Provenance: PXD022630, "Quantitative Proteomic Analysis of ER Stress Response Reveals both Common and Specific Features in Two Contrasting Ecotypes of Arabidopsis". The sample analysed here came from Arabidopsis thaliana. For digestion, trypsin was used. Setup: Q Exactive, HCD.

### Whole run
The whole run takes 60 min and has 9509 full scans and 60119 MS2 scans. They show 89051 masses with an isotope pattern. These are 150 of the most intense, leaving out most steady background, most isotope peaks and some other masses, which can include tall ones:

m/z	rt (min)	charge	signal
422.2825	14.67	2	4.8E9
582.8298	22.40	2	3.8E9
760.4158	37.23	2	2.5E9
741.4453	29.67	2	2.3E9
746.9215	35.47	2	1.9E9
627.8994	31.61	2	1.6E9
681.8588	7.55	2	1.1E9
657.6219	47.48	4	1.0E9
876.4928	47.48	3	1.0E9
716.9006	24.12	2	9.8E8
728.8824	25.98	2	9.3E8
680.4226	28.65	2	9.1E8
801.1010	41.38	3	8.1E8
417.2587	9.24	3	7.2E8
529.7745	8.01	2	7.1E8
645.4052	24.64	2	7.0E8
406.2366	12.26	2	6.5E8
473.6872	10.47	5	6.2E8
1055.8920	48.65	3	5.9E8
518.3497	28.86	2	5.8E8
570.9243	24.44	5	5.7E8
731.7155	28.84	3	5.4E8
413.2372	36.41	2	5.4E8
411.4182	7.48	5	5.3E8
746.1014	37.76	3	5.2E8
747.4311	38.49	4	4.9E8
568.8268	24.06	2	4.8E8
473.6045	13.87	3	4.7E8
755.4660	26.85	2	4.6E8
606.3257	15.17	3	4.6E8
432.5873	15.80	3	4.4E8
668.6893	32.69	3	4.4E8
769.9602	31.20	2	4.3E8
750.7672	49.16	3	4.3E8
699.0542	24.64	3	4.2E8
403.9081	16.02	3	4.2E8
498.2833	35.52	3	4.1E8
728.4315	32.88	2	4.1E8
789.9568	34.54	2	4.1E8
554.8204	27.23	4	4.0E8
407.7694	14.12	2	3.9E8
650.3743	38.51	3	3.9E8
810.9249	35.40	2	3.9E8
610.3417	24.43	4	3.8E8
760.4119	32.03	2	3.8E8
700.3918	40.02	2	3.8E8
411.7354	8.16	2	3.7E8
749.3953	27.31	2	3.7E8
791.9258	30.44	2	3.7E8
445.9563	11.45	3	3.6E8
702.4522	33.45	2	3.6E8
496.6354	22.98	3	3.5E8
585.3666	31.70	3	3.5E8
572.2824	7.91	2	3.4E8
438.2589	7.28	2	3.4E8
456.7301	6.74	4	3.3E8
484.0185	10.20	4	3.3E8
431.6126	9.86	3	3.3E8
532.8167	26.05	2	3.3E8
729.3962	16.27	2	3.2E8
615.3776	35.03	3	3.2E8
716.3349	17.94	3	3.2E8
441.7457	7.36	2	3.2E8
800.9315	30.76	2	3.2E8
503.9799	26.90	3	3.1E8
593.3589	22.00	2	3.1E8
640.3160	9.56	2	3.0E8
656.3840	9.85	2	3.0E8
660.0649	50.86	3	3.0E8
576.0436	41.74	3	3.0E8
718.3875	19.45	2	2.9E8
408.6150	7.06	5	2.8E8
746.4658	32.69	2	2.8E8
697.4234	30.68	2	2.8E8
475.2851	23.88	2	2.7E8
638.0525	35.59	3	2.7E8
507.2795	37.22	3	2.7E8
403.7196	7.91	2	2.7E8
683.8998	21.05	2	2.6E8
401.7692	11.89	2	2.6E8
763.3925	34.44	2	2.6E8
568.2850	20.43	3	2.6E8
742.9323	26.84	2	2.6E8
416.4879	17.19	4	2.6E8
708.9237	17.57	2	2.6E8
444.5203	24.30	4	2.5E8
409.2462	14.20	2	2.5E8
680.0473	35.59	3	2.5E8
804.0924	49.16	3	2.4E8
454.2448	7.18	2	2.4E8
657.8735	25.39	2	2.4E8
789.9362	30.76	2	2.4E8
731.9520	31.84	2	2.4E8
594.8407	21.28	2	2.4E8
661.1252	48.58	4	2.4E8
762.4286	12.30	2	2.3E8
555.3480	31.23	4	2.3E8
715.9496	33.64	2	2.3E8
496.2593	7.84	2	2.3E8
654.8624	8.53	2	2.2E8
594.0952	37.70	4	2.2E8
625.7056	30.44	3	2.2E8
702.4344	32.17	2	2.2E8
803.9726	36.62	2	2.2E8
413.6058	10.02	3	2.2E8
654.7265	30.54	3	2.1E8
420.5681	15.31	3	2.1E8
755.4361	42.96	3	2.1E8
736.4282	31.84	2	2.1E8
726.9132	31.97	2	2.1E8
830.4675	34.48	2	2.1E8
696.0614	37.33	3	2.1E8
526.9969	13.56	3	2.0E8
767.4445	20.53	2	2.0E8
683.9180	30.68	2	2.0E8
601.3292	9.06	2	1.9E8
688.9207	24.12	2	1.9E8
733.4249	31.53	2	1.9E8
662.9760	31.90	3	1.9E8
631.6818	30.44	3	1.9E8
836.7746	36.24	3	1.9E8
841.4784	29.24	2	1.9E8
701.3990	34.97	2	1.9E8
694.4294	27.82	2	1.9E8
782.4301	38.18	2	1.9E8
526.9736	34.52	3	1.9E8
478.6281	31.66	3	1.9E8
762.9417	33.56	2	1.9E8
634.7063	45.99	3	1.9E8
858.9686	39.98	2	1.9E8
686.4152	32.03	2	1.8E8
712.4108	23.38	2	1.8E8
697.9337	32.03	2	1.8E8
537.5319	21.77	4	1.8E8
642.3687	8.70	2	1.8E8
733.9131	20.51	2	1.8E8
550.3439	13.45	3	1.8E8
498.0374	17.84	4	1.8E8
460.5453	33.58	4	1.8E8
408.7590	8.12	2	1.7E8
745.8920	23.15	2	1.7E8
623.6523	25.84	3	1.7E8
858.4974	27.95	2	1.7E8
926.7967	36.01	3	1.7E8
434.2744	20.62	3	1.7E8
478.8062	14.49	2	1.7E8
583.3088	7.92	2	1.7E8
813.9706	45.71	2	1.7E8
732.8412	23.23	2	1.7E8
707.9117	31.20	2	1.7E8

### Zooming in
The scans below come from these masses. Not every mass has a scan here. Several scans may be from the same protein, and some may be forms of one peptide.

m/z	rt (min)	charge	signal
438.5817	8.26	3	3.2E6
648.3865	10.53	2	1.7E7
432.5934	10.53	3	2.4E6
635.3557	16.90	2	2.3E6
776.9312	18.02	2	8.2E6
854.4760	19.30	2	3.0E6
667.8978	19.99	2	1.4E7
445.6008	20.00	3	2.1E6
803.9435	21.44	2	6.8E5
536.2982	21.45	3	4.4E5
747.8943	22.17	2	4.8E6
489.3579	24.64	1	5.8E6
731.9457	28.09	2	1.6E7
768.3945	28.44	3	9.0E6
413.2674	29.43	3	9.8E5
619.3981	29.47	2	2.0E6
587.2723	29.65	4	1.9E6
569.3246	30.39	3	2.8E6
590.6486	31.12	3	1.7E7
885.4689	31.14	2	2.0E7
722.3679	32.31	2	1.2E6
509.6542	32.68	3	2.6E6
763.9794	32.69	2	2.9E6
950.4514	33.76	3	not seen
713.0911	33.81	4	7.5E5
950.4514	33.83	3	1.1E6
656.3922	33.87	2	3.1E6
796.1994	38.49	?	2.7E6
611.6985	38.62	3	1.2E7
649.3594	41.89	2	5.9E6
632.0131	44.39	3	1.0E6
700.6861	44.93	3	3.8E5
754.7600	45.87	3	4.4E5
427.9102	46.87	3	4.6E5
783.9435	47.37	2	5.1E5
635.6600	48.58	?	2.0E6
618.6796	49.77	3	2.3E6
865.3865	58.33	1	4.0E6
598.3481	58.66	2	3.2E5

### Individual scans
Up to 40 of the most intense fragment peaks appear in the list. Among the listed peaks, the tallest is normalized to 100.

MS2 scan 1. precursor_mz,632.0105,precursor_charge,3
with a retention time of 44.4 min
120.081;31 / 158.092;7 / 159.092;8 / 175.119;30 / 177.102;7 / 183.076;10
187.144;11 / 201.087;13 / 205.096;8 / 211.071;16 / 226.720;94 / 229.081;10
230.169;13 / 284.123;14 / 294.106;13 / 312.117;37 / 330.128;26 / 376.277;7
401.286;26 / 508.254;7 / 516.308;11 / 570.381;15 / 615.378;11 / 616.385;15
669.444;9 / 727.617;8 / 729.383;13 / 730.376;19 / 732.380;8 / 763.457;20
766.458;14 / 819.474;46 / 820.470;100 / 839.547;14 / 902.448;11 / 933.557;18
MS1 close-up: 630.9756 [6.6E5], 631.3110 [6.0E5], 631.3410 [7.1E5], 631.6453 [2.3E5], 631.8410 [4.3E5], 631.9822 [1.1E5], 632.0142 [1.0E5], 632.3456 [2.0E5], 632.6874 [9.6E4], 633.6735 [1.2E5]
Putative IDs: no peptide assigned

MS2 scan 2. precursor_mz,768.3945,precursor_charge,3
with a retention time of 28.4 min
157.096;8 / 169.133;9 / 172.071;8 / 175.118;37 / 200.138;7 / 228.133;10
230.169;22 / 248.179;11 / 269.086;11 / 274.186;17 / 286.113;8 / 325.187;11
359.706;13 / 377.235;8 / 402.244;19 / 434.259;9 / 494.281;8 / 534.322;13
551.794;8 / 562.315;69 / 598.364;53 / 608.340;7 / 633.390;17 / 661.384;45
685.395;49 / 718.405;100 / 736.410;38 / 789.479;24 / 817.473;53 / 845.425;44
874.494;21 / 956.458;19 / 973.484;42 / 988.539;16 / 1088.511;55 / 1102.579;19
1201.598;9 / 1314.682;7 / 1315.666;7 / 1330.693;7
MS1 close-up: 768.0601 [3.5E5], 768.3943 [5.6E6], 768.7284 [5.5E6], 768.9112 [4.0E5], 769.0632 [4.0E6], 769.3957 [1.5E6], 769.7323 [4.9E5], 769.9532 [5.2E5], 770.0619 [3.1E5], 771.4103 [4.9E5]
Putative IDs:
1) [TMT6plex]-FGQVGVGNNLDQC[Carbamidomethyl]SPVQVR (prob. 99%)
What each peak is: int VG 157.096; int GN 172.071; y_1 175.118; int QV-CO 200.138; int QV 228.133; cleaved tag 230.169; y_2 274.186; int GNN 286.113; int PVQ 325.187; b_1 377.235; y_3 402.244; b_2 434.259; a_3 534.322; b_3 562.315; y_5 598.364; a_4 633.390; b_4 661.384; y_6 685.395; b_5 718.405; a_6 789.479; b_6 817.473; y_7 845.425; b_7 874.494; y_8-NH3 956.458; y_8 973.484; b_8 988.539; y_9 1088.511; b_9 1102.579; y_10 1201.598; b_11 1330.693

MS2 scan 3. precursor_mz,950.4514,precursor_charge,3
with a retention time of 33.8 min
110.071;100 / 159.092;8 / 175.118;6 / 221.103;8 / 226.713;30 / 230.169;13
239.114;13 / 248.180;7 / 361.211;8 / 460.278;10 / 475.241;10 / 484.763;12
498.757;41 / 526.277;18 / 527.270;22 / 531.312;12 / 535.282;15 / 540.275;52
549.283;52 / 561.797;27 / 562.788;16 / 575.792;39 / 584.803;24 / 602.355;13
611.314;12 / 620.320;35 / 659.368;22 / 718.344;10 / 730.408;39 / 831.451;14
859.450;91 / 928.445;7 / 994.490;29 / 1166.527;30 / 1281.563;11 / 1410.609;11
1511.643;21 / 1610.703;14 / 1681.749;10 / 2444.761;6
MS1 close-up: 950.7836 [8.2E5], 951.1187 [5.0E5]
Putative IDs:
1) [TMT6plex]-MVAAGAEHTAAVTEDGDLYGWGWGR (prob. 99%)
What each peak is: immonium H 110.071; immonium W 159.092; y_1 175.118; int HT-H2O 221.103; cleaved tag 230.169; int HT 239.114; b_1 361.211; b_2 460.278; y_4 475.241; b_8++ 498.757; b_3 531.312; b_9-H2O++ 540.275; b_9++ 549.283; b_10-H2O++ 575.792; b_10++ 584.803; b_4 602.355; b_11-H2O++ 611.314; b_11++ 620.320; b_5 659.368; y_6 718.344; b_6 730.408; a_7 831.451; b_7 859.450; b_17++ 928.445; y_8 994.490; y_10 1166.527; y_11 1281.563; y_12 1410.609; y_13 1511.643; y_14 1610.703; y_15 1681.749

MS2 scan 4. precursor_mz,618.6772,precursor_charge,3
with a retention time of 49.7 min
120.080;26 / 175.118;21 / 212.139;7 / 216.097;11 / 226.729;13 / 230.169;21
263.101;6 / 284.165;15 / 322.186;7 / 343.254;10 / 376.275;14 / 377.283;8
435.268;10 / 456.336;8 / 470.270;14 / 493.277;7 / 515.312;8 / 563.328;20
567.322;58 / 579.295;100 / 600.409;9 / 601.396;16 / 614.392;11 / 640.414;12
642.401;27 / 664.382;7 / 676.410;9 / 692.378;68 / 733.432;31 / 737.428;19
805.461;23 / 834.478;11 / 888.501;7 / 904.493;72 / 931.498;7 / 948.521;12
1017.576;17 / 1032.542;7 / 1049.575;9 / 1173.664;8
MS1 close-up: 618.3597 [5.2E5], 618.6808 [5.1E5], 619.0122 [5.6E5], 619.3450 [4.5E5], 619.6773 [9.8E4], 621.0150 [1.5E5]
Putative IDs:
1) [TMT6plex]-FSDLLTNTGIQFLR (prob. 99%)
What each peak is: immonium F 120.080; y_1 175.118; int TN 216.097; cleaved tag 230.169; y_3 435.268; y_4 563.328; b_3 579.295; a_4 664.382; y_5 676.410; b_4 692.378; y_6 733.432; b_5 805.461; y_7 834.478; b_6-H2O 888.501; y_8-NH3 931.498; y_8 948.521; y_9-NH3 1032.542; y_9 1049.575

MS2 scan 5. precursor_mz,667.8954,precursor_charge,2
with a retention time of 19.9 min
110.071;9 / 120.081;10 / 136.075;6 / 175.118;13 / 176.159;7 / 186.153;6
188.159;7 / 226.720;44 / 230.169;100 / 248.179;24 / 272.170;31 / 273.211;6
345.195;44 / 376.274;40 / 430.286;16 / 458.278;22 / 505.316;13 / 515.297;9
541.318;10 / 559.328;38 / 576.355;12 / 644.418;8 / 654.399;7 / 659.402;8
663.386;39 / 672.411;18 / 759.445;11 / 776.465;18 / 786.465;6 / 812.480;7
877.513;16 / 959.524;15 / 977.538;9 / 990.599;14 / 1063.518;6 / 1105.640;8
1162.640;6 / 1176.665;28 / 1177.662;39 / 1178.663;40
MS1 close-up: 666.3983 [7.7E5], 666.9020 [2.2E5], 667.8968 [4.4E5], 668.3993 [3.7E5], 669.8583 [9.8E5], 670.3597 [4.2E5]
Putative IDs:
1) [TMT6plex]-DLTISAEK[TMT6plex] (prob. 99%)
What each peak is: cleaved tag 230.169; b_1 345.195; y_1 376.274; a_2 430.286; b_2 458.278; y_2 505.316; b_3-H2O 541.318; b_3 559.328; y_3 576.355; a_4 644.418; b_4-H2O 654.399; y_4 663.386; b_4 672.411; b_5 759.445; y_5 776.465; b_6-H2O 812.480; y_6 877.513; b_7 959.524; y_7 990.599

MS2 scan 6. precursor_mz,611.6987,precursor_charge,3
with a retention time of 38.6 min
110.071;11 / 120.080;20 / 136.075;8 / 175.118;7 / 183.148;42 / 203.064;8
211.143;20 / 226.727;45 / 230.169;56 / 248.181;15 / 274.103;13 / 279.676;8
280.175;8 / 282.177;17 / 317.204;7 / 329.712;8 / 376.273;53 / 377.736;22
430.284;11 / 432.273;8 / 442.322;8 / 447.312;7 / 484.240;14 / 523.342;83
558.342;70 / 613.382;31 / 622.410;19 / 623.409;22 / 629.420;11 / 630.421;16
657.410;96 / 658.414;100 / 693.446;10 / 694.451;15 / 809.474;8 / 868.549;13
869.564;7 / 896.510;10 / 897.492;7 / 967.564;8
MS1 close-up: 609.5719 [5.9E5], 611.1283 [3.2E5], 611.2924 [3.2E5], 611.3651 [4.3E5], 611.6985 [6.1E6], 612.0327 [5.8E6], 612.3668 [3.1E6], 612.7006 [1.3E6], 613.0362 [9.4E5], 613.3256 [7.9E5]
Putative IDs:
1) [TMT6plex]-SLQVPIASDAVFK[TMT6plex] (prob. 99%)
What each peak is: immonium F 120.080; cleaved tag 230.169; int ASD 274.103; int PIA 282.177; b_1 317.204; y_1 376.273; b_2 430.284; int PIASD 484.240; y_2 523.342; b_3 558.342; y_3 622.410; a_4 629.420; b_4 657.410; y_4 693.446

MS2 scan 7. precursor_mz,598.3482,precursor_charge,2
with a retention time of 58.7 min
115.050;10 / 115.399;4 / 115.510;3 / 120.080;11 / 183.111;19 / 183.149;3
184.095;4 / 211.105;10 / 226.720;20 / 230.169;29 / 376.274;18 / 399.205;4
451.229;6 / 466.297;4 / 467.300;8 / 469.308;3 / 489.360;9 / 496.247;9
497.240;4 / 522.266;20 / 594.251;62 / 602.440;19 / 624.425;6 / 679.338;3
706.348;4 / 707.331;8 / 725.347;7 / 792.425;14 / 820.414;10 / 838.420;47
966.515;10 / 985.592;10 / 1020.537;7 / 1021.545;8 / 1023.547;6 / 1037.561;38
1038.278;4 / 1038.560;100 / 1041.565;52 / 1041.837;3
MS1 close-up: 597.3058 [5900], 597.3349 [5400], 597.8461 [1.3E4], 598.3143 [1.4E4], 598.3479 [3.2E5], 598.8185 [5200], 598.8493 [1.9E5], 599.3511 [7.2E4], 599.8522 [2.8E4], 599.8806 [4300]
Putative IDs: unassigned

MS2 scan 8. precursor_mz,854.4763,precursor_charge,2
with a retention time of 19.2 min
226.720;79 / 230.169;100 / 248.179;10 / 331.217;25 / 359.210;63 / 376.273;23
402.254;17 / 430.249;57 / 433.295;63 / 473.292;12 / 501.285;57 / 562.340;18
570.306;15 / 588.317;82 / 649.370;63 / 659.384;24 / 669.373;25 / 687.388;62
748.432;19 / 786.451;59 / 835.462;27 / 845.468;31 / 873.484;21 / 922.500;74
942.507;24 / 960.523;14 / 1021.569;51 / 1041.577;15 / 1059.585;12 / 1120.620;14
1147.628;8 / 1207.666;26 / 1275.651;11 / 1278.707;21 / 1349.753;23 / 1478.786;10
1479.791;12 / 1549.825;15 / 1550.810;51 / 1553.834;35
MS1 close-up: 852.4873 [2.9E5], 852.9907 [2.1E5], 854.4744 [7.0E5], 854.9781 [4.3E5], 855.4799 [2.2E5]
Putative IDs:
1) [TMT6plex]-EAASVVSSVSEGK[TMT6plex] (prob. 99%)
What each peak is: cleaved tag 230.169; a_1 331.217; b_1 359.210; y_1 376.273; a_2 402.254; b_2 430.249; y_2 433.295; a_3 473.292; b_3 501.285; y_3 562.340; b_4-H2O 570.306; b_4 588.317; y_4 649.370; a_5 659.384; b_5-H2O 669.373; b_5 687.388; y_5 748.432; b_6 786.451; y_6 835.462; precursor-H2O++ 845.468; b_7 873.484; y_7 922.500; b_8-H2O 942.507; b_8 960.523; y_8 1021.569; b_9-H2O 1041.577; b_9 1059.585; y_10 1207.666; b_11 1275.651; y_11 1278.707; y_12 1349.753

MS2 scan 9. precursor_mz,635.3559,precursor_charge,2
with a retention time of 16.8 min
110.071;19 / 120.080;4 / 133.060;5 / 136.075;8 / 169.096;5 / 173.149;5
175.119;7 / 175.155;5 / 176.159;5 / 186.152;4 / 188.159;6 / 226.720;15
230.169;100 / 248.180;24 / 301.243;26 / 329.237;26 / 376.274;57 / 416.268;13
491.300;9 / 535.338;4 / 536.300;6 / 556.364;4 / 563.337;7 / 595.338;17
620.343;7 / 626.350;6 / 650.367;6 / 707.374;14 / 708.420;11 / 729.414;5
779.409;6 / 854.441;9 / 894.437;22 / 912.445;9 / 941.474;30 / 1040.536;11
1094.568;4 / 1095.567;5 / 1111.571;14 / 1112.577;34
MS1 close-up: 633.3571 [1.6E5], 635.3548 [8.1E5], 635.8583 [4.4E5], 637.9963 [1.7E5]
Putative IDs:
1) [TMT6plex]-VSFSEDK[TMT6plex] (prob. 99%)
What each peak is: immonium F 120.080; cleaved tag 230.169; a_1 301.243; b_1 329.237; y_1 376.274; b_2 416.268; y_2 491.300; a_3 535.338; b_3 563.337; y_3 620.343; precursor-H2O++ 626.350; b_4 650.367; y_4 707.374; b_5 779.409; y_5 854.441; b_6 894.437; y_6 941.474

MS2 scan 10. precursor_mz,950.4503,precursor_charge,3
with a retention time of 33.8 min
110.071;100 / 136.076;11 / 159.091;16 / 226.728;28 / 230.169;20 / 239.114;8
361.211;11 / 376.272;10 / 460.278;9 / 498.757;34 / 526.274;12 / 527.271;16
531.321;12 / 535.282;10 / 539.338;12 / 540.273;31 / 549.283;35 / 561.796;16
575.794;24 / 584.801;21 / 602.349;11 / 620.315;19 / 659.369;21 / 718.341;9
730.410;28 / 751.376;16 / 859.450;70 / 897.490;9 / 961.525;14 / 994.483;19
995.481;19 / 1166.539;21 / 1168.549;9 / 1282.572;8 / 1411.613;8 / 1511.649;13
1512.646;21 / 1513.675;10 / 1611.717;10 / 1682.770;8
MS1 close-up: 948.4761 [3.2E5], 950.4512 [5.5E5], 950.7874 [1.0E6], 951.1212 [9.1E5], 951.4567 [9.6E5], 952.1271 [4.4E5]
The same precursor as scan 3 and at about the same time. Shared peaks include that scan's b_8++, b_9++, b_10++, b_11++, y_6, y_8, y_10 and y_13.
Putative IDs:
1) [TMT6plex]-MVAAGAEHTAAVTEDGDLYGWGWGR (prob. 99%)
What each peak is: immonium H 110.071; immonium Y 136.076; immonium W 159.091; cleaved tag 230.169; int HT 239.114; b_1 361.211; b_2 460.278; b_8++ 498.757; b_3 531.321; b_9-H2O++ 540.273; b_9++ 549.283; b_10-H2O++ 575.794; b_10++ 584.801; b_4 602.349; b_11++ 620.315; b_5 659.369; y_6 718.341; b_6 730.410; b_7 859.450; y_8 994.483; y_8 13C 995.481; y_10 1166.539; y_13 1511.649; y_13 13C 1512.646

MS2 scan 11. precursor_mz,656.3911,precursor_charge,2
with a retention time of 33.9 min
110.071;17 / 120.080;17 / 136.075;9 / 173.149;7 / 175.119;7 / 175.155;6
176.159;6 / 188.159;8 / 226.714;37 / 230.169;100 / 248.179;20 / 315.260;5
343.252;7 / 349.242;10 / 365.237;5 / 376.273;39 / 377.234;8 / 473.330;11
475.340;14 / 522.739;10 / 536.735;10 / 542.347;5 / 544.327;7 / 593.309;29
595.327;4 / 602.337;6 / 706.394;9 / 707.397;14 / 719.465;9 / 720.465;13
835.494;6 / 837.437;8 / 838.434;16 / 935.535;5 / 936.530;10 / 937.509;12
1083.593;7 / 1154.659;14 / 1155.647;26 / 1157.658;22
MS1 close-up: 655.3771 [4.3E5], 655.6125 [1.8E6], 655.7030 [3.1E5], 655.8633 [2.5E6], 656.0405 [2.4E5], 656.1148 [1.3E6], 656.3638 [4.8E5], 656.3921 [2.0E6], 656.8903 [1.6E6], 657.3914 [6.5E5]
Putative IDs:
1) [TMT6plex]-FTDLMVK[TMT6plex] (prob. 99%)
What each peak is: immonium F 120.080; cleaved tag 230.169; a_1 349.242; y_1 376.273; b_1 377.234; y_2 475.340; b_3 593.309; b_4 706.394; y_4 719.465; b_5 837.437; y_6 935.535

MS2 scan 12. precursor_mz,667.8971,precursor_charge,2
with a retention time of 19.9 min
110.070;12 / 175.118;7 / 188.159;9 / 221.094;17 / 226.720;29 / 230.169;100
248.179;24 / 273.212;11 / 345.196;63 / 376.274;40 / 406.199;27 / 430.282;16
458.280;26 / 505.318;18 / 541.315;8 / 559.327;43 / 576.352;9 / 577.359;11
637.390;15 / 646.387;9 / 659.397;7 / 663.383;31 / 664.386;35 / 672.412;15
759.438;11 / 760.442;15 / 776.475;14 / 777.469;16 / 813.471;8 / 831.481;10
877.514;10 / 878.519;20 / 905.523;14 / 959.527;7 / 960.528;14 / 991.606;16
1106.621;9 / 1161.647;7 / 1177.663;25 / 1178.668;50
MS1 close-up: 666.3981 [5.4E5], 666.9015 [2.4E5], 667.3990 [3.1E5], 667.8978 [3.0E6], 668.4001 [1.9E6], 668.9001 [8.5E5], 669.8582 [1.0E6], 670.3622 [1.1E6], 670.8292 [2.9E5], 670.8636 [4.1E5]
Same precursor as scan 5 and at about the same time. Recurring here: scan 5's b_5, b_7, y_1, y_2, y_3, y_4, y_5 and y_6.
Putative IDs:
1) [TMT6plex]-DLTISAEK[TMT6plex] (prob. 99%)
What each peak is: cleaved tag 230.169; b_1 345.196; y_1 376.274; a_2 430.282; b_2 458.280; y_2 505.318; b_3-H2O 541.315; b_3 559.327; y_3 576.352; y_4 663.383; b_4 672.412; b_5 759.438; y_5 776.475; y_6 877.514; b_7 959.527

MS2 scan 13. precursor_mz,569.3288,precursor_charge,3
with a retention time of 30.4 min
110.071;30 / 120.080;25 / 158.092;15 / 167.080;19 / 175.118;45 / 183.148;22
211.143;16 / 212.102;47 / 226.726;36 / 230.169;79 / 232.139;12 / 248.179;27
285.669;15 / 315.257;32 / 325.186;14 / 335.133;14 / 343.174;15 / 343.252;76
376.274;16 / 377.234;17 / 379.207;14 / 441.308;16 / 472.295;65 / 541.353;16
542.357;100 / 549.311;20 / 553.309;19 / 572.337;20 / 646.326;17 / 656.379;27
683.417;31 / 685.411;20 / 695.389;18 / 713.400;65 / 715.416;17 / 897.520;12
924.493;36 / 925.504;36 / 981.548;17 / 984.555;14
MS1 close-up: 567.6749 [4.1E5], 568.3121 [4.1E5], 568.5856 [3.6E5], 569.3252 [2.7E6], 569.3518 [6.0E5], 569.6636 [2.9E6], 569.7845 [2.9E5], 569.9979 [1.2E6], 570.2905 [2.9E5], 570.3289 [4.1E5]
Putative IDs:
1) [TMT6plex]-LEPSGPNVLPLNAR (prob. 99%)
What each peak is: y_1-NH3 158.092; y_1 175.118; int LP-CO 183.148; int LP 211.143; int PN 212.102; cleaved tag 230.169; y_5++ 285.669; a_1 315.257; int PLN 325.186; y_3-NH3 343.174; b_1 343.252; b_2 472.295; a_3 541.353; y_5-NH3 553.309; b_4 656.379; y_6 683.417; a_5 685.411; b_5-H2O 695.389; b_5 713.400; b_7 924.493; b_7 13C 925.504

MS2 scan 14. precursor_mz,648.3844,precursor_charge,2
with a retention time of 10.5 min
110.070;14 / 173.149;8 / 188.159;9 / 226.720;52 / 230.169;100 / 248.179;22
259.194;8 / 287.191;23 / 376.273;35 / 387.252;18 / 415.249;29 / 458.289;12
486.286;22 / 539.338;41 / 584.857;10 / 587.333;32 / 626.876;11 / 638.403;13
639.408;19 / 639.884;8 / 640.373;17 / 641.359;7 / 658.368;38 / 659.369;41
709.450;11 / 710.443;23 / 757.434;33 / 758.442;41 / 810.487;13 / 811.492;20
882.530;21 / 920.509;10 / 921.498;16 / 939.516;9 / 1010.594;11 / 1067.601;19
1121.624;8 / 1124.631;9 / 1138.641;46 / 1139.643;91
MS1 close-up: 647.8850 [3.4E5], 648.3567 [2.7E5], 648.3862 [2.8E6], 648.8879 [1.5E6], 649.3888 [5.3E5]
Putative IDs:
1) [TMT6plex]-GQATAVYK[TMT6plex] (prob. 99%)
What each peak is: cleaved tag 230.169; a_1 259.194; b_1 287.191; y_1 376.273; a_2 387.252; b_2 415.249; a_3 458.289; b_3 486.286; y_2 539.338; b_4 587.333; y_3 638.403; precursor-NH3++ 639.884; b_5 658.368; y_4 709.450; b_6 757.434; y_5 810.487; b_7 920.509

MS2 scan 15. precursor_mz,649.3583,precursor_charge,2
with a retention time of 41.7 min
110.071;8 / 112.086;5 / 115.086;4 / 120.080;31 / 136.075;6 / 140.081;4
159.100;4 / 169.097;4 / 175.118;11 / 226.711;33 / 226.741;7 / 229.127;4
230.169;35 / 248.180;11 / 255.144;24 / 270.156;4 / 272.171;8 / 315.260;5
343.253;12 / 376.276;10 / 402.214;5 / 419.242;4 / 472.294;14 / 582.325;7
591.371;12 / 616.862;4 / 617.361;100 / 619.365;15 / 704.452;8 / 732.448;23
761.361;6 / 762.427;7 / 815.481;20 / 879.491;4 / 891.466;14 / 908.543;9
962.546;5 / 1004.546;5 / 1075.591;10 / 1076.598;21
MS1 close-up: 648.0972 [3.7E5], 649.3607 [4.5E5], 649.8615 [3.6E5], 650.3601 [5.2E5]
Putative IDs:
1) [TMT6plex]-LEFLM[Oxidation]FPR (prob. 85%)
2) [TMT6plex]-IEFLM[Oxidation]FPR (prob. 15%)
These differ only by I and L, which have the same mass.
What each peak is (best match): immonium R-NH3 112.086; immonium F 120.080; y_1 175.118; cleaved tag 230.169; y_2-NH3 255.144; y_2 272.171; a_1 315.260; b_1 343.253; y_3-NH3 402.214; y_3 419.242; b_2 472.294; a_3 591.371; precursor-CH4SO++ 617.361; b_3 619.365; a_4 704.452; b_4 732.448; y_6-CH4SO 762.427; b_5-CH4SO 815.481; b_5 879.491; y_7-CH4SO 891.466; b_6-CH4SO 962.546

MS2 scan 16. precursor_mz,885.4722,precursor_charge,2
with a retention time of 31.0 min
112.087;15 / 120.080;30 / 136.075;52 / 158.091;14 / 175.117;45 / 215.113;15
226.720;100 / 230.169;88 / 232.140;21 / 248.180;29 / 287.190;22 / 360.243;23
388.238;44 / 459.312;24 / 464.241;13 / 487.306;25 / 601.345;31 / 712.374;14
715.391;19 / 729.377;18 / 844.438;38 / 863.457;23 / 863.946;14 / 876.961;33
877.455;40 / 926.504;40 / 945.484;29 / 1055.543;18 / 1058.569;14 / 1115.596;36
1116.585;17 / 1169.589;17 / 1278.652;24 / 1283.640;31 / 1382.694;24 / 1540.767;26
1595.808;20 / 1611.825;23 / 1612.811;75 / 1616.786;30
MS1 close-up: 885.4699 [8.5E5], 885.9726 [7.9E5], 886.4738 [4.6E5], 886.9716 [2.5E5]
Putative IDs:
1) [TMT6plex]-GTVNNETLGYFIGR (prob. 99%)
What each peak is: immonium R-NH3 112.087; immonium F 120.080; immonium Y 136.075; y_1-NH3 158.091; y_1 175.117; y_2-NH3 215.113; cleaved tag 230.169; y_2 232.140; b_1 287.190; a_2 360.243; b_2 388.238; a_3 459.312; b_3 487.306; b_4 601.345; y_6 712.374; b_5 715.391; b_6 844.438; precursor-NH3++ 876.961; precursor-NH3++ 13C 877.455; y_8 926.504; b_7 945.484; y_9 1055.543; b_8 1058.569; b_9 1115.596; b_9 13C 1116.585; y_10 1169.589; b_10 1278.652; y_11 1283.640; y_12 1382.694; b_13 1595.808

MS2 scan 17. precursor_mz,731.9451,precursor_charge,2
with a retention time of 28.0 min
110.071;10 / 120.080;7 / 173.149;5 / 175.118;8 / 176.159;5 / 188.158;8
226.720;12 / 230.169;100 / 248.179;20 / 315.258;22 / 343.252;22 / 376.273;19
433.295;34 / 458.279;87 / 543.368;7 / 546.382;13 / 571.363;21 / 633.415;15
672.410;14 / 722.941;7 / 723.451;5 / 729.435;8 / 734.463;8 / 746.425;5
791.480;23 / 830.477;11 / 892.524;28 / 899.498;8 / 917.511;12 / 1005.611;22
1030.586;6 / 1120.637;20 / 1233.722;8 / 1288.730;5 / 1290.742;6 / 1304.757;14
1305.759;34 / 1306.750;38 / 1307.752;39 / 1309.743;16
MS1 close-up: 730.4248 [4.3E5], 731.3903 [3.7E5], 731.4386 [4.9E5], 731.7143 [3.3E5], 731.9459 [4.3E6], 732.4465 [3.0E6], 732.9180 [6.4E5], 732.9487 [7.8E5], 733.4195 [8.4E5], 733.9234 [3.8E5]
Putative IDs:
1) [TMT6plex]-IDITGTSIGK[TMT6plex] (prob. 99%)
What each peak is: cleaved tag 230.169; a_1 315.258; b_1 343.252; y_1 376.273; y_2 433.295; b_2 458.279; a_3 543.368; y_3 546.382; b_3 571.363; y_4 633.415; b_4 672.410; precursor-H2O++ 722.941; precursor-H2O++ 13C 723.451; b_5 729.435; y_5 734.463; y_6 791.480; b_6 830.477; y_7 892.524; b_7-H2O 899.498; b_7 917.511; y_8 1005.611; b_8 1030.586; y_9 1120.637

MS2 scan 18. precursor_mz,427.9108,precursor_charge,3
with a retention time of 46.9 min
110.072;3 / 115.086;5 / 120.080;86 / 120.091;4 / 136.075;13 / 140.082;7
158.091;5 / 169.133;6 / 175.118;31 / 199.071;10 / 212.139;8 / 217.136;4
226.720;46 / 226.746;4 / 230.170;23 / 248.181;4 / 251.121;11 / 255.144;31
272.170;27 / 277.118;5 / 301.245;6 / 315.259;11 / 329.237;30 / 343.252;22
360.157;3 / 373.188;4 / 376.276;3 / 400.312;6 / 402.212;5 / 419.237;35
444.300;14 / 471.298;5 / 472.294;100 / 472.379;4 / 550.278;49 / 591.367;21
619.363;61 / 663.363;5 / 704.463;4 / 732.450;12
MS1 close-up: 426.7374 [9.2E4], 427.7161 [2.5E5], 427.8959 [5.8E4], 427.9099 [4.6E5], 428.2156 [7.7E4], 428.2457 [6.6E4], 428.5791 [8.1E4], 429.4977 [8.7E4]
Relative to scan 15, the neutral mass is about 15.99 Da lighter. The peaks in common include that scan's b_1, b_2, b_3, b_4, y_1, y_2 and y_3.
Putative IDs:
1) [TMT6plex]-LEFLMFPR (prob. 85%)
2) [TMT6plex]-IEFLMFPR (prob. 15%)
These differ only by I and L, which have the same mass.
What each peak is (best match): immonium F 120.080; y_1-NH3 158.091; y_1 175.118; cleaved tag 230.170; y_2-NH3 255.144; y_2 272.170; int EF 277.118; a_1 315.259; b_1 343.252; y_3-NH3 402.212; y_3 419.237; a_2 444.300; b_2 472.294; y_4 550.278; a_3 591.367; b_3 619.363; y_5 663.363; b_4 732.450

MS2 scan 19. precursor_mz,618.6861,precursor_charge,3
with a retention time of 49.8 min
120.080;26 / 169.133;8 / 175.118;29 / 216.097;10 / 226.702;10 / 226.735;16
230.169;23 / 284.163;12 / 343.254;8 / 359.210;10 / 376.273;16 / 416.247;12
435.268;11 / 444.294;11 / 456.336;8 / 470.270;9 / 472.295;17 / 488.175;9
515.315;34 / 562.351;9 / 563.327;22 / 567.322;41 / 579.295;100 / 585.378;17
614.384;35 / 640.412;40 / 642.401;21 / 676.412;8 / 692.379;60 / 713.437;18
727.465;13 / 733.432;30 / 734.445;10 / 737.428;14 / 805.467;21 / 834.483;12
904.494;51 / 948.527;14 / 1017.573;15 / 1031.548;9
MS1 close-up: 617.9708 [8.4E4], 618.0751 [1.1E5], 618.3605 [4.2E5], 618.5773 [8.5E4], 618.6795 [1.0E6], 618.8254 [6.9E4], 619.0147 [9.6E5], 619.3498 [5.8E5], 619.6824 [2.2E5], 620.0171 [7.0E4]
The same precursor as scan 4 and at about the same time. Shared peaks include scan 4's b_5, y_1, y_3, y_4, y_5, y_6, y_7 and y_8.
Putative IDs:
1) [TMT6plex]-FSDLLTNTGIQFLR (prob. 90%)
What each peak is: immonium F 120.080; y_1 175.118; int TN 216.097; cleaved tag 230.169; y_3 435.268; y_4 563.327; b_3 579.295; y_5 676.412; b_4 692.379; y_6 733.432; y_6 13C 734.445; b_5 805.467; y_7 834.483; y_8 948.527

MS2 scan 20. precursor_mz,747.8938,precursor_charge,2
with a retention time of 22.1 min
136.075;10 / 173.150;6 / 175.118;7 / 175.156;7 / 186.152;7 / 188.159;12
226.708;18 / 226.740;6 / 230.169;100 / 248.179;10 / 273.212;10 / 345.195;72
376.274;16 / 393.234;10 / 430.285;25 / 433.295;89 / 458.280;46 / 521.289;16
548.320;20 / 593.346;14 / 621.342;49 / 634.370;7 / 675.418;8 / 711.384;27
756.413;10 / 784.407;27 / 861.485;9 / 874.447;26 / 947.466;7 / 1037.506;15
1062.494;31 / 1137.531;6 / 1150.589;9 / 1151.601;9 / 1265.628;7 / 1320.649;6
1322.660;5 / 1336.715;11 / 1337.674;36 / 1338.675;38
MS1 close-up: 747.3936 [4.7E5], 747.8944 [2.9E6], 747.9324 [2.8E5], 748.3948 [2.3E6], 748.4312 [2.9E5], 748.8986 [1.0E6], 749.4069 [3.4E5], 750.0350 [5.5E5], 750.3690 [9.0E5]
Putative IDs:
1) [TMT6plex]-DLYYYN[Deamidated]GK[TMT6plex] (prob. 99%)
What each peak is: immonium Y 136.075; cleaved tag 230.169; b_1 345.195; y_1 376.274; a_2 430.285; y_2 433.295; b_2 458.280; y_3 548.320; a_3 593.346; b_3 621.342; y_4 711.384; a_4 756.413; b_4 784.407; y_5 874.447; b_5 947.466; y_6 1037.506; b_6 1062.494; y_7 1150.589; y_7 13C 1151.601

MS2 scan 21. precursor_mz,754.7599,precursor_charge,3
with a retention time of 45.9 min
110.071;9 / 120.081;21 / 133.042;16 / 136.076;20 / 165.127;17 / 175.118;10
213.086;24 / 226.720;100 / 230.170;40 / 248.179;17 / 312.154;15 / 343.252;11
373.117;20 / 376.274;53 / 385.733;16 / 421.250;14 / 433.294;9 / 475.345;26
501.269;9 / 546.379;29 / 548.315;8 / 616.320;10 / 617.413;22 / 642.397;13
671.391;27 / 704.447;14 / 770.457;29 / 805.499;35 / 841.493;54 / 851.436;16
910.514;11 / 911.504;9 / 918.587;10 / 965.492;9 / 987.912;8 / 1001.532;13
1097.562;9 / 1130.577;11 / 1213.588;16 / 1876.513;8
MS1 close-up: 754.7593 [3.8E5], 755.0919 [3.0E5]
Putative IDs:
1) [TMT6plex]-NLVDVAC[Carbamidomethyl]ETLITSAAVK[TMT6plex] (prob. 98%)
What each peak is: immonium C(cam) 133.042; cleaved tag 230.170; y_1 376.274; y_2 475.345; y_3 546.379; y_4 617.413; b_4 671.391; y_5 704.447; b_5 770.457; y_6 805.499; b_6 841.493; y_7 918.587; b_7 1001.532; b_8 1130.577; b_9-H2O 1213.588

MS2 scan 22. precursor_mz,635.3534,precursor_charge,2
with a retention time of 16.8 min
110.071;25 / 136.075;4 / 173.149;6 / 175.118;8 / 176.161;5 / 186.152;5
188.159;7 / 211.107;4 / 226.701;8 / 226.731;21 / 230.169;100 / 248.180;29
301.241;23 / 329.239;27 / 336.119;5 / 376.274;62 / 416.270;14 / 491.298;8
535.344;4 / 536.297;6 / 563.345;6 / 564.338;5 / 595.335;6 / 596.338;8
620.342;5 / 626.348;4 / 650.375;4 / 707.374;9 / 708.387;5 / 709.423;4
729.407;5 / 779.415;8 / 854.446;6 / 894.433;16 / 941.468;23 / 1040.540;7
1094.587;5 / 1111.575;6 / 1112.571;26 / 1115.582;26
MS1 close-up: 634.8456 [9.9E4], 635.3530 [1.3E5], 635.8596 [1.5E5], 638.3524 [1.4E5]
Same precursor as scan 9 and at about the same time. The peaks in common include scan 9's b_5, b_6, y_1, y_2, y_3, y_4, y_5 and y_6.
Putative IDs:
1) [TMT6plex]-VSFSEDK[TMT6plex] (prob. 99%)
What each peak is: cleaved tag 230.169; a_1 301.241; b_1 329.239; y_1 376.274; b_2 416.270; y_2 491.298; a_3 535.344; b_3 563.345; y_3 620.342; precursor-H2O++ 626.348; b_4 650.375; y_4 707.374; y_4 13C 708.387; b_5 779.415; y_5 854.446; b_6 894.433; y_6 941.468

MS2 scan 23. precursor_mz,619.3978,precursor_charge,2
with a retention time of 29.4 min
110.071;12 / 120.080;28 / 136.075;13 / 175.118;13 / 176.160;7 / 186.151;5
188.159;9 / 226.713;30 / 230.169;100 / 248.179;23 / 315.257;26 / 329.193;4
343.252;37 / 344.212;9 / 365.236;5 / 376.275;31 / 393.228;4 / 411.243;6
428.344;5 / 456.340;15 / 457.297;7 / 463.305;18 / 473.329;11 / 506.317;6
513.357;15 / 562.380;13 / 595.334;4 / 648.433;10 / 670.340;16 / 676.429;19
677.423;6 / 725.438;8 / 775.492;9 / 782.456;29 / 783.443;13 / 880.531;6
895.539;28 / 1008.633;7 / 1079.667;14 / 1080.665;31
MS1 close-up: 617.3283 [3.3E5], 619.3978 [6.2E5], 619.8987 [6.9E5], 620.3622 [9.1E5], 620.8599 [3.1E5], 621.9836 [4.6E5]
Putative IDs:
1) [TMT6plex]-LLGYVSK[TMT6plex] (prob. 99%)
What each peak is: immonium Y 136.075; cleaved tag 230.169; a_1 315.257; b_1 343.252; y_1 376.275; a_2 428.344; b_2 456.340; y_2 463.305; b_3 513.357; y_3 562.380; a_4 648.433; b_4 676.429; b_4 13C 677.423; y_4 725.438; b_5 775.492; y_5 782.456; y_6 895.539

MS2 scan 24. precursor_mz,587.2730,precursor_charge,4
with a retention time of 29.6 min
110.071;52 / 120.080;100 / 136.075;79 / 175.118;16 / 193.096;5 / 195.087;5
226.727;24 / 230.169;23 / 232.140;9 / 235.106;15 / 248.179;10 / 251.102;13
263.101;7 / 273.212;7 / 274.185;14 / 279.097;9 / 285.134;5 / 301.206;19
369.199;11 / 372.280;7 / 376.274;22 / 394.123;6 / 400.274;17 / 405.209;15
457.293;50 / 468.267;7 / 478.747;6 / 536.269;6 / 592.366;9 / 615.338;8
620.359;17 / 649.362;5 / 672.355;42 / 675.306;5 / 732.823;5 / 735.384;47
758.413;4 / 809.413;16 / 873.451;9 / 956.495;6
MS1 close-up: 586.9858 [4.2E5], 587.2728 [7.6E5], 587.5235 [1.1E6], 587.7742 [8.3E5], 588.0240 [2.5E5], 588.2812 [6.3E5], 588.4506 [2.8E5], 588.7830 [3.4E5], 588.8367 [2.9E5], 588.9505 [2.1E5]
Putative IDs:
1) [TMT6plex]-AVGYDFDYDDFHGFVHGR (prob. 99%)
What each peak is: immonium H 110.071; immonium F 120.080; immonium Y 136.075; y_1 175.118; int HG 195.087; cleaved tag 230.169; y_2 232.140; int DF-CO 235.106; int YD-CO 251.102; int DF 263.101; a_1 273.212; int YD 279.097; int FH 285.134; b_1 301.206; y_3 369.199; a_2 372.280; int DYD 394.123; b_2 400.274; y_7++ 405.209; b_3 457.293; y_4 468.267; y_8++ 478.747; a_4 592.366; y_5 615.338; b_4 620.359; y_6 672.355; y_11++ 675.306; y_12++ 732.823; b_5 735.384; y_7 809.413

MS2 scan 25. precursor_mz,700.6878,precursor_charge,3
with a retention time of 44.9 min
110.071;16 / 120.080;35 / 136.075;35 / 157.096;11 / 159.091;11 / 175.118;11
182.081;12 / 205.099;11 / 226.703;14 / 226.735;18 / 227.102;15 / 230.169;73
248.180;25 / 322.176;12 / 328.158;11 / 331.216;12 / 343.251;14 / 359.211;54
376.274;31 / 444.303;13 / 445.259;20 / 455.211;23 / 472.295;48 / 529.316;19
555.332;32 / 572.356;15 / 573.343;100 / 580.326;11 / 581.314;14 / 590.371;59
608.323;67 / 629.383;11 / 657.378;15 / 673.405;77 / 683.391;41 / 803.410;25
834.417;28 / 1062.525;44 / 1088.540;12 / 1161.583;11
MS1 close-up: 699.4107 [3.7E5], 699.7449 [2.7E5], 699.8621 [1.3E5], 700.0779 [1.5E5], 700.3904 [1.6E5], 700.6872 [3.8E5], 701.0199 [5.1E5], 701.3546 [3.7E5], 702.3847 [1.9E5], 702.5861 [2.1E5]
Putative IDs:
1) [TMT6plex]-NTYPELDVVGGNVVTMY (prob. 90%)
What each peak is: immonium Y 136.075; y_1 182.081; cleaved tag 230.169; int VGGN 328.158; b_2 445.259; int PELD 455.211; a_3 580.326; b_3 608.323; b_5 834.417; b_7 1062.525

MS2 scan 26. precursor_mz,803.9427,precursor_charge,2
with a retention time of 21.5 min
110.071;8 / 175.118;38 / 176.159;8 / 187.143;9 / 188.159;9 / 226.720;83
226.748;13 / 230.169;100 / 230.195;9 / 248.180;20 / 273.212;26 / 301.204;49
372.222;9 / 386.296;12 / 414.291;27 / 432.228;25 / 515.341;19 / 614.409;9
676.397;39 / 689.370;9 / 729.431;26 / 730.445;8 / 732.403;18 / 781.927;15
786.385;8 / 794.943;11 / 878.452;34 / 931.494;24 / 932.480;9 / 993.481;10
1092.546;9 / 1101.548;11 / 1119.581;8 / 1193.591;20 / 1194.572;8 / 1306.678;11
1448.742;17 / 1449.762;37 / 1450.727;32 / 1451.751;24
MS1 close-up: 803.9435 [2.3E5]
Putative IDs:
1) [TMT6plex]-AITVDSDTSVTIR (prob. 99%)
What each peak is: y_1 175.118; cleaved tag 230.169; a_1 273.212; b_1 301.204; y_3-NH3 372.222; a_2 386.296; b_2 414.291; b_3 515.341; b_4 614.409; y_6 676.397; b_5 729.431; b_5 13C 730.445; precursor-H2O++ 794.943; y_8 878.452; b_7 931.494; y_9 993.481; y_10 1092.546; b_9-H2O 1101.548; b_9 1119.581; y_11 1193.591; y_12 1306.678

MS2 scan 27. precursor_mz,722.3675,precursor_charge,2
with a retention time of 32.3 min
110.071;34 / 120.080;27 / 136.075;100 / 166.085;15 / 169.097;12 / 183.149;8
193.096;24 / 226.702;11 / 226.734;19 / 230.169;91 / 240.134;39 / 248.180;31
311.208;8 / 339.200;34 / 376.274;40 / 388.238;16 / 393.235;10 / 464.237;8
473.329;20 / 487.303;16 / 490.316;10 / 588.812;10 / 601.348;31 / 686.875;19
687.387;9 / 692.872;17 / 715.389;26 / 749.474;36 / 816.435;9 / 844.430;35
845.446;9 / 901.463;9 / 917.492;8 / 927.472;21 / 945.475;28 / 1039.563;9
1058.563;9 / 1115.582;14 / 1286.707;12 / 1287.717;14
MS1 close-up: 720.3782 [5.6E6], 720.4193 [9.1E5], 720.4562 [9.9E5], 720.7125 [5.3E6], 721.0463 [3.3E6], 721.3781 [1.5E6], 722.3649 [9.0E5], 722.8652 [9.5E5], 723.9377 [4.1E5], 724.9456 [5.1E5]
Against scan 16, this peptide measures about 326.21 Da lighter. Shared peaks include scan 16's b_2, b_3, b_4, b_5, b_6, b_7, b_8 and b_9.
Putative IDs:
1) [TMT6plex]-GTVNNETLGYF (prob. 99%)
What each peak is: immonium F 120.080; immonium Y 136.075; y_1 166.085; cleaved tag 230.169; b_2 388.238; b_3 487.303; b_4 601.348; a_5 687.387; b_5 715.389; a_6 816.435; b_6 844.430; b_6 13C 845.446; a_7 917.492; b_7-H2O 927.472; b_7 945.475; b_8 1058.563; b_9 1115.582

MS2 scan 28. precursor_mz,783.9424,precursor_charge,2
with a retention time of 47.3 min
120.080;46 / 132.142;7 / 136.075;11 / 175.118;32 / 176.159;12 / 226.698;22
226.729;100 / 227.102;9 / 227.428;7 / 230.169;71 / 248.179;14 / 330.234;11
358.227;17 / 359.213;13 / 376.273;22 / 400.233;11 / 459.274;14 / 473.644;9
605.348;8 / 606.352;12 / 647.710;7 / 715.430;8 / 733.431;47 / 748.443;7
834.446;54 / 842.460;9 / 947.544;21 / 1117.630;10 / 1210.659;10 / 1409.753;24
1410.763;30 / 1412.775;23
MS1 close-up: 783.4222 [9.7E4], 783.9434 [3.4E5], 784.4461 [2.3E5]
Putative IDs:
1) [TMT6plex]-QTFLDILGFQR (prob. 95%)
What each peak is: immonium F 120.080; y_1 175.118; cleaved tag 230.169; a_1 330.234; b_1 358.227; b_2 459.274; y_10++ 605.348; b_3 606.352; y_6 733.431; b_5 834.446; b_6 947.544; b_8 1117.630

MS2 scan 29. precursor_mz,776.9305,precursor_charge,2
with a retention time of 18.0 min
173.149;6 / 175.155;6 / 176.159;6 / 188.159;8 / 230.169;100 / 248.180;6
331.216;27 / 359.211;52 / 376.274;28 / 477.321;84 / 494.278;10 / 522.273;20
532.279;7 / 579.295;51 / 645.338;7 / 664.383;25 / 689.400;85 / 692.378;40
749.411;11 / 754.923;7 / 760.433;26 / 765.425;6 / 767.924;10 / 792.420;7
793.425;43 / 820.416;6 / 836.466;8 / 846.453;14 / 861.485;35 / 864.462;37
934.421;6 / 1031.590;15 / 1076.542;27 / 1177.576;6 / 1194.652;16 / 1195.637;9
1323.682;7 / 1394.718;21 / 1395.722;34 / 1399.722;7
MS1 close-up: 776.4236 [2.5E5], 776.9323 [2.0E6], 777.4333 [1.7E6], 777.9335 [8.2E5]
Putative IDs:
1) [TMT6plex]-EYGITAPDTK[TMT6plex] (prob. 99%)
What each peak is: cleaved tag 230.169; a_1 331.216; b_1 359.211; y_1 376.274; y_2 477.321; a_2 494.278; b_2 522.273; b_3 579.295; a_4 664.383; y_4 689.400; b_4 692.378; y_5 760.433; a_5 765.425; precursor-H2O++ 767.924; b_5 793.425; a_6 836.466; b_6-H2O 846.453; y_6 861.485; b_6 864.462; y_8 1031.590; b_8 1076.542; y_9 1194.652; y_9 13C 1195.637

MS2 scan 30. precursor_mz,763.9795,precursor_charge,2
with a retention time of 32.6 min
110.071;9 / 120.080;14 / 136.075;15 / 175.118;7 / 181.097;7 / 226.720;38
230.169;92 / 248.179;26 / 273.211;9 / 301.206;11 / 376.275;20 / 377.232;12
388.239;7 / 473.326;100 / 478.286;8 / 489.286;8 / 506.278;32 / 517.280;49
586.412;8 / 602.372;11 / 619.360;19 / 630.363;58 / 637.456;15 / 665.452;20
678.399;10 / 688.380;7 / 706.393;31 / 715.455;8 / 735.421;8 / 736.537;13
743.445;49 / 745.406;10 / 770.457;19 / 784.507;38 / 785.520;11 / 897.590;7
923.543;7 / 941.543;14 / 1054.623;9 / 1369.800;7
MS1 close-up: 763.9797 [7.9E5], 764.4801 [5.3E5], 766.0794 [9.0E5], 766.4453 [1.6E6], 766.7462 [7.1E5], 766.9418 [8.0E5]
Putative IDs:
1) [TMT6plex]-ASEILPTIPK[TMT6plex] (prob. 99%)
What each peak is: cleaved tag 230.169; a_1 273.211; b_1 301.206; y_1 376.275; b_2 388.239; y_2 473.326; a_3 489.286; b_3 517.280; y_3 586.412; a_4 602.372; b_4 630.363; a_5 715.455; b_5 743.445; y_5 784.507; y_5 13C 785.520; y_6 897.590; b_7-H2O 923.543; b_7 941.543; b_8 1054.623

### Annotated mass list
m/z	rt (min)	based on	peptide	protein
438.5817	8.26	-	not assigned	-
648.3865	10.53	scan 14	[TMT6plex]-GQATAVYK[TMT6plex]	At1g16350 (or a close relative)
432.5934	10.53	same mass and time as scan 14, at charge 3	[TMT6plex]-GQATAVYK[TMT6plex]	At1g16350 (or a close relative)
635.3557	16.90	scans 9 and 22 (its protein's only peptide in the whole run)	[TMT6plex]-VSFSEDK[TMT6plex]	Protein arginine N-methyltransferase 2 (Q2V2U9) (rests on one peptide)
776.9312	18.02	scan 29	[TMT6plex]-EYGITAPDTK[TMT6plex]	At1g29880
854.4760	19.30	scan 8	[TMT6plex]-EAASVVSSVSEGK[TMT6plex]	At1g29880
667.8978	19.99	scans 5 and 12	[TMT6plex]-DLTISAEK[TMT6plex]	At1g29880
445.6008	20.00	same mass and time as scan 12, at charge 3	[TMT6plex]-DLTISAEK[TMT6plex]	At1g29880
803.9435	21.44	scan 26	[TMT6plex]-AITVDSDTSVTIR	At1g29880
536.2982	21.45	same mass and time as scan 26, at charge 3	[TMT6plex]-AITVDSDTSVTIR	At1g29880
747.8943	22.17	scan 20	[TMT6plex]-DLYYYN[Deamidated]GK[TMT6plex]	At1g29880
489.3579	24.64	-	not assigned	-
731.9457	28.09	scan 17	[TMT6plex]-IDITGTSIGK[TMT6plex]	At1g29880
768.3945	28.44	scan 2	[TMT6plex]-FGQVGVGNNLDQC[Carbamidomethyl]SPVQVR	UVR8
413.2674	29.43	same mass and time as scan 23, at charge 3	[TMT6plex]-LLGYVSK[TMT6plex]	At1g16350
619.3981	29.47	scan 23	[TMT6plex]-LLGYVSK[TMT6plex]	At1g16350
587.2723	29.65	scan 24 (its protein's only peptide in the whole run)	[TMT6plex]-AVGYDFDYDDFHGFVHGR	Ripening-related protein-like (A0A178UDI2) (rests on one peptide)
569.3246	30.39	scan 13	[TMT6plex]-LEPSGPNVLPLNAR	NDC1
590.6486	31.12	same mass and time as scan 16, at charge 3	[TMT6plex]-GTVNNETLGYFIGR	At1g29880
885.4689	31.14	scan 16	[TMT6plex]-GTVNNETLGYFIGR	At1g29880
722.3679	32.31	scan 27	[TMT6plex]-GTVNNETLGYF	At1g29880
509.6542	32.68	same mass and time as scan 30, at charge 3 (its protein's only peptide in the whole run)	[TMT6plex]-ASEILPTIPK[TMT6plex]	At1g52360 (rests on one peptide)
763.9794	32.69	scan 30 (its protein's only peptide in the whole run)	[TMT6plex]-ASEILPTIPK[TMT6plex]	At1g52360 (rests on one peptide)
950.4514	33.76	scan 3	[TMT6plex]-MVAAGAEHTAAVTEDGDLYGWGWGR	UVR8
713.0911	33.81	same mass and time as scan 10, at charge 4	[TMT6plex]-MVAAGAEHTAAVTEDGDLYGWGWGR	UVR8
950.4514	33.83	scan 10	[TMT6plex]-MVAAGAEHTAAVTEDGDLYGWGWGR	UVR8
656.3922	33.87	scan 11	[TMT6plex]-FTDLMVK[TMT6plex]	At1g29880 (or a close relative)
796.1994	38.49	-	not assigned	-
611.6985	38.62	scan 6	[TMT6plex]-SLQVPIASDAVFK[TMT6plex]	At1g16350
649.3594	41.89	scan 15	[TMT6plex]-LEFLM[Oxidation]FPR	At1g29880
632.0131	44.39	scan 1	not assigned	-
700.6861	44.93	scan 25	[TMT6plex]-NTYPELDVVGGNVVTMY	At1g16350
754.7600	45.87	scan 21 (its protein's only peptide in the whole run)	[TMT6plex]-NLVDVAC[Carbamidomethyl]ETLITSAAVK[TMT6plex]	At4g01000 (Q9SV28) (rests on one peptide)
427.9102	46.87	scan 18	[TMT6plex]-LEFLMFPR	At1g29880
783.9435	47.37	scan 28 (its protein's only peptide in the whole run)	[TMT6plex]-QTFLDILGFQR	argininosuccinate lyase (A0A7G2F6K8) (rests on one peptide)
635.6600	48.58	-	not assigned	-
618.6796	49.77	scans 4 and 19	[TMT6plex]-FSDLLTNTGIQFLR	NDC1
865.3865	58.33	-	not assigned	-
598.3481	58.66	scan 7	not assigned	-

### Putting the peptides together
- Scans 2, 3 and 10: 2 peptides of Ultraviolet-B receptor UVR8 (UVR8, Q9FN03). These scans cover residues 176-200 and 305-323 of its 440 residues.
- Scans 4, 13 and 19: 2 peptides of Alternative NAD(P)H-ubiquinone oxidoreductase C1, chloroplastic/mitochondrial (NDC1, Q8GXR9). These scans cover residues 144-157 and 361-374 of its 519 residues.
- Scans 5, 8, 11, 12, 15, 16, 17, 18, 20, 26, 27 and 29: 10 peptides of Glycine--tRNA ligase, mitochondrial 1 (At1g29880, O23627). These scans cover residues 194-200, 225-232, 257-266, 307-314, 368-375, 396-409, 649-658, 671-683 and 697-709 of its 729 residues. 1 of the peptides could also come from a close relative.
- Scans 6, 14, 23 and 25: 4 peptides of Inosine-5'-monophosphate dehydrogenase 2 (At1g16350, Q9SA34). These scans cover residues 99-111, 141-147, 282-298 and 332-339 of its 502 residues. 1 of the peptides could also come from a close relative.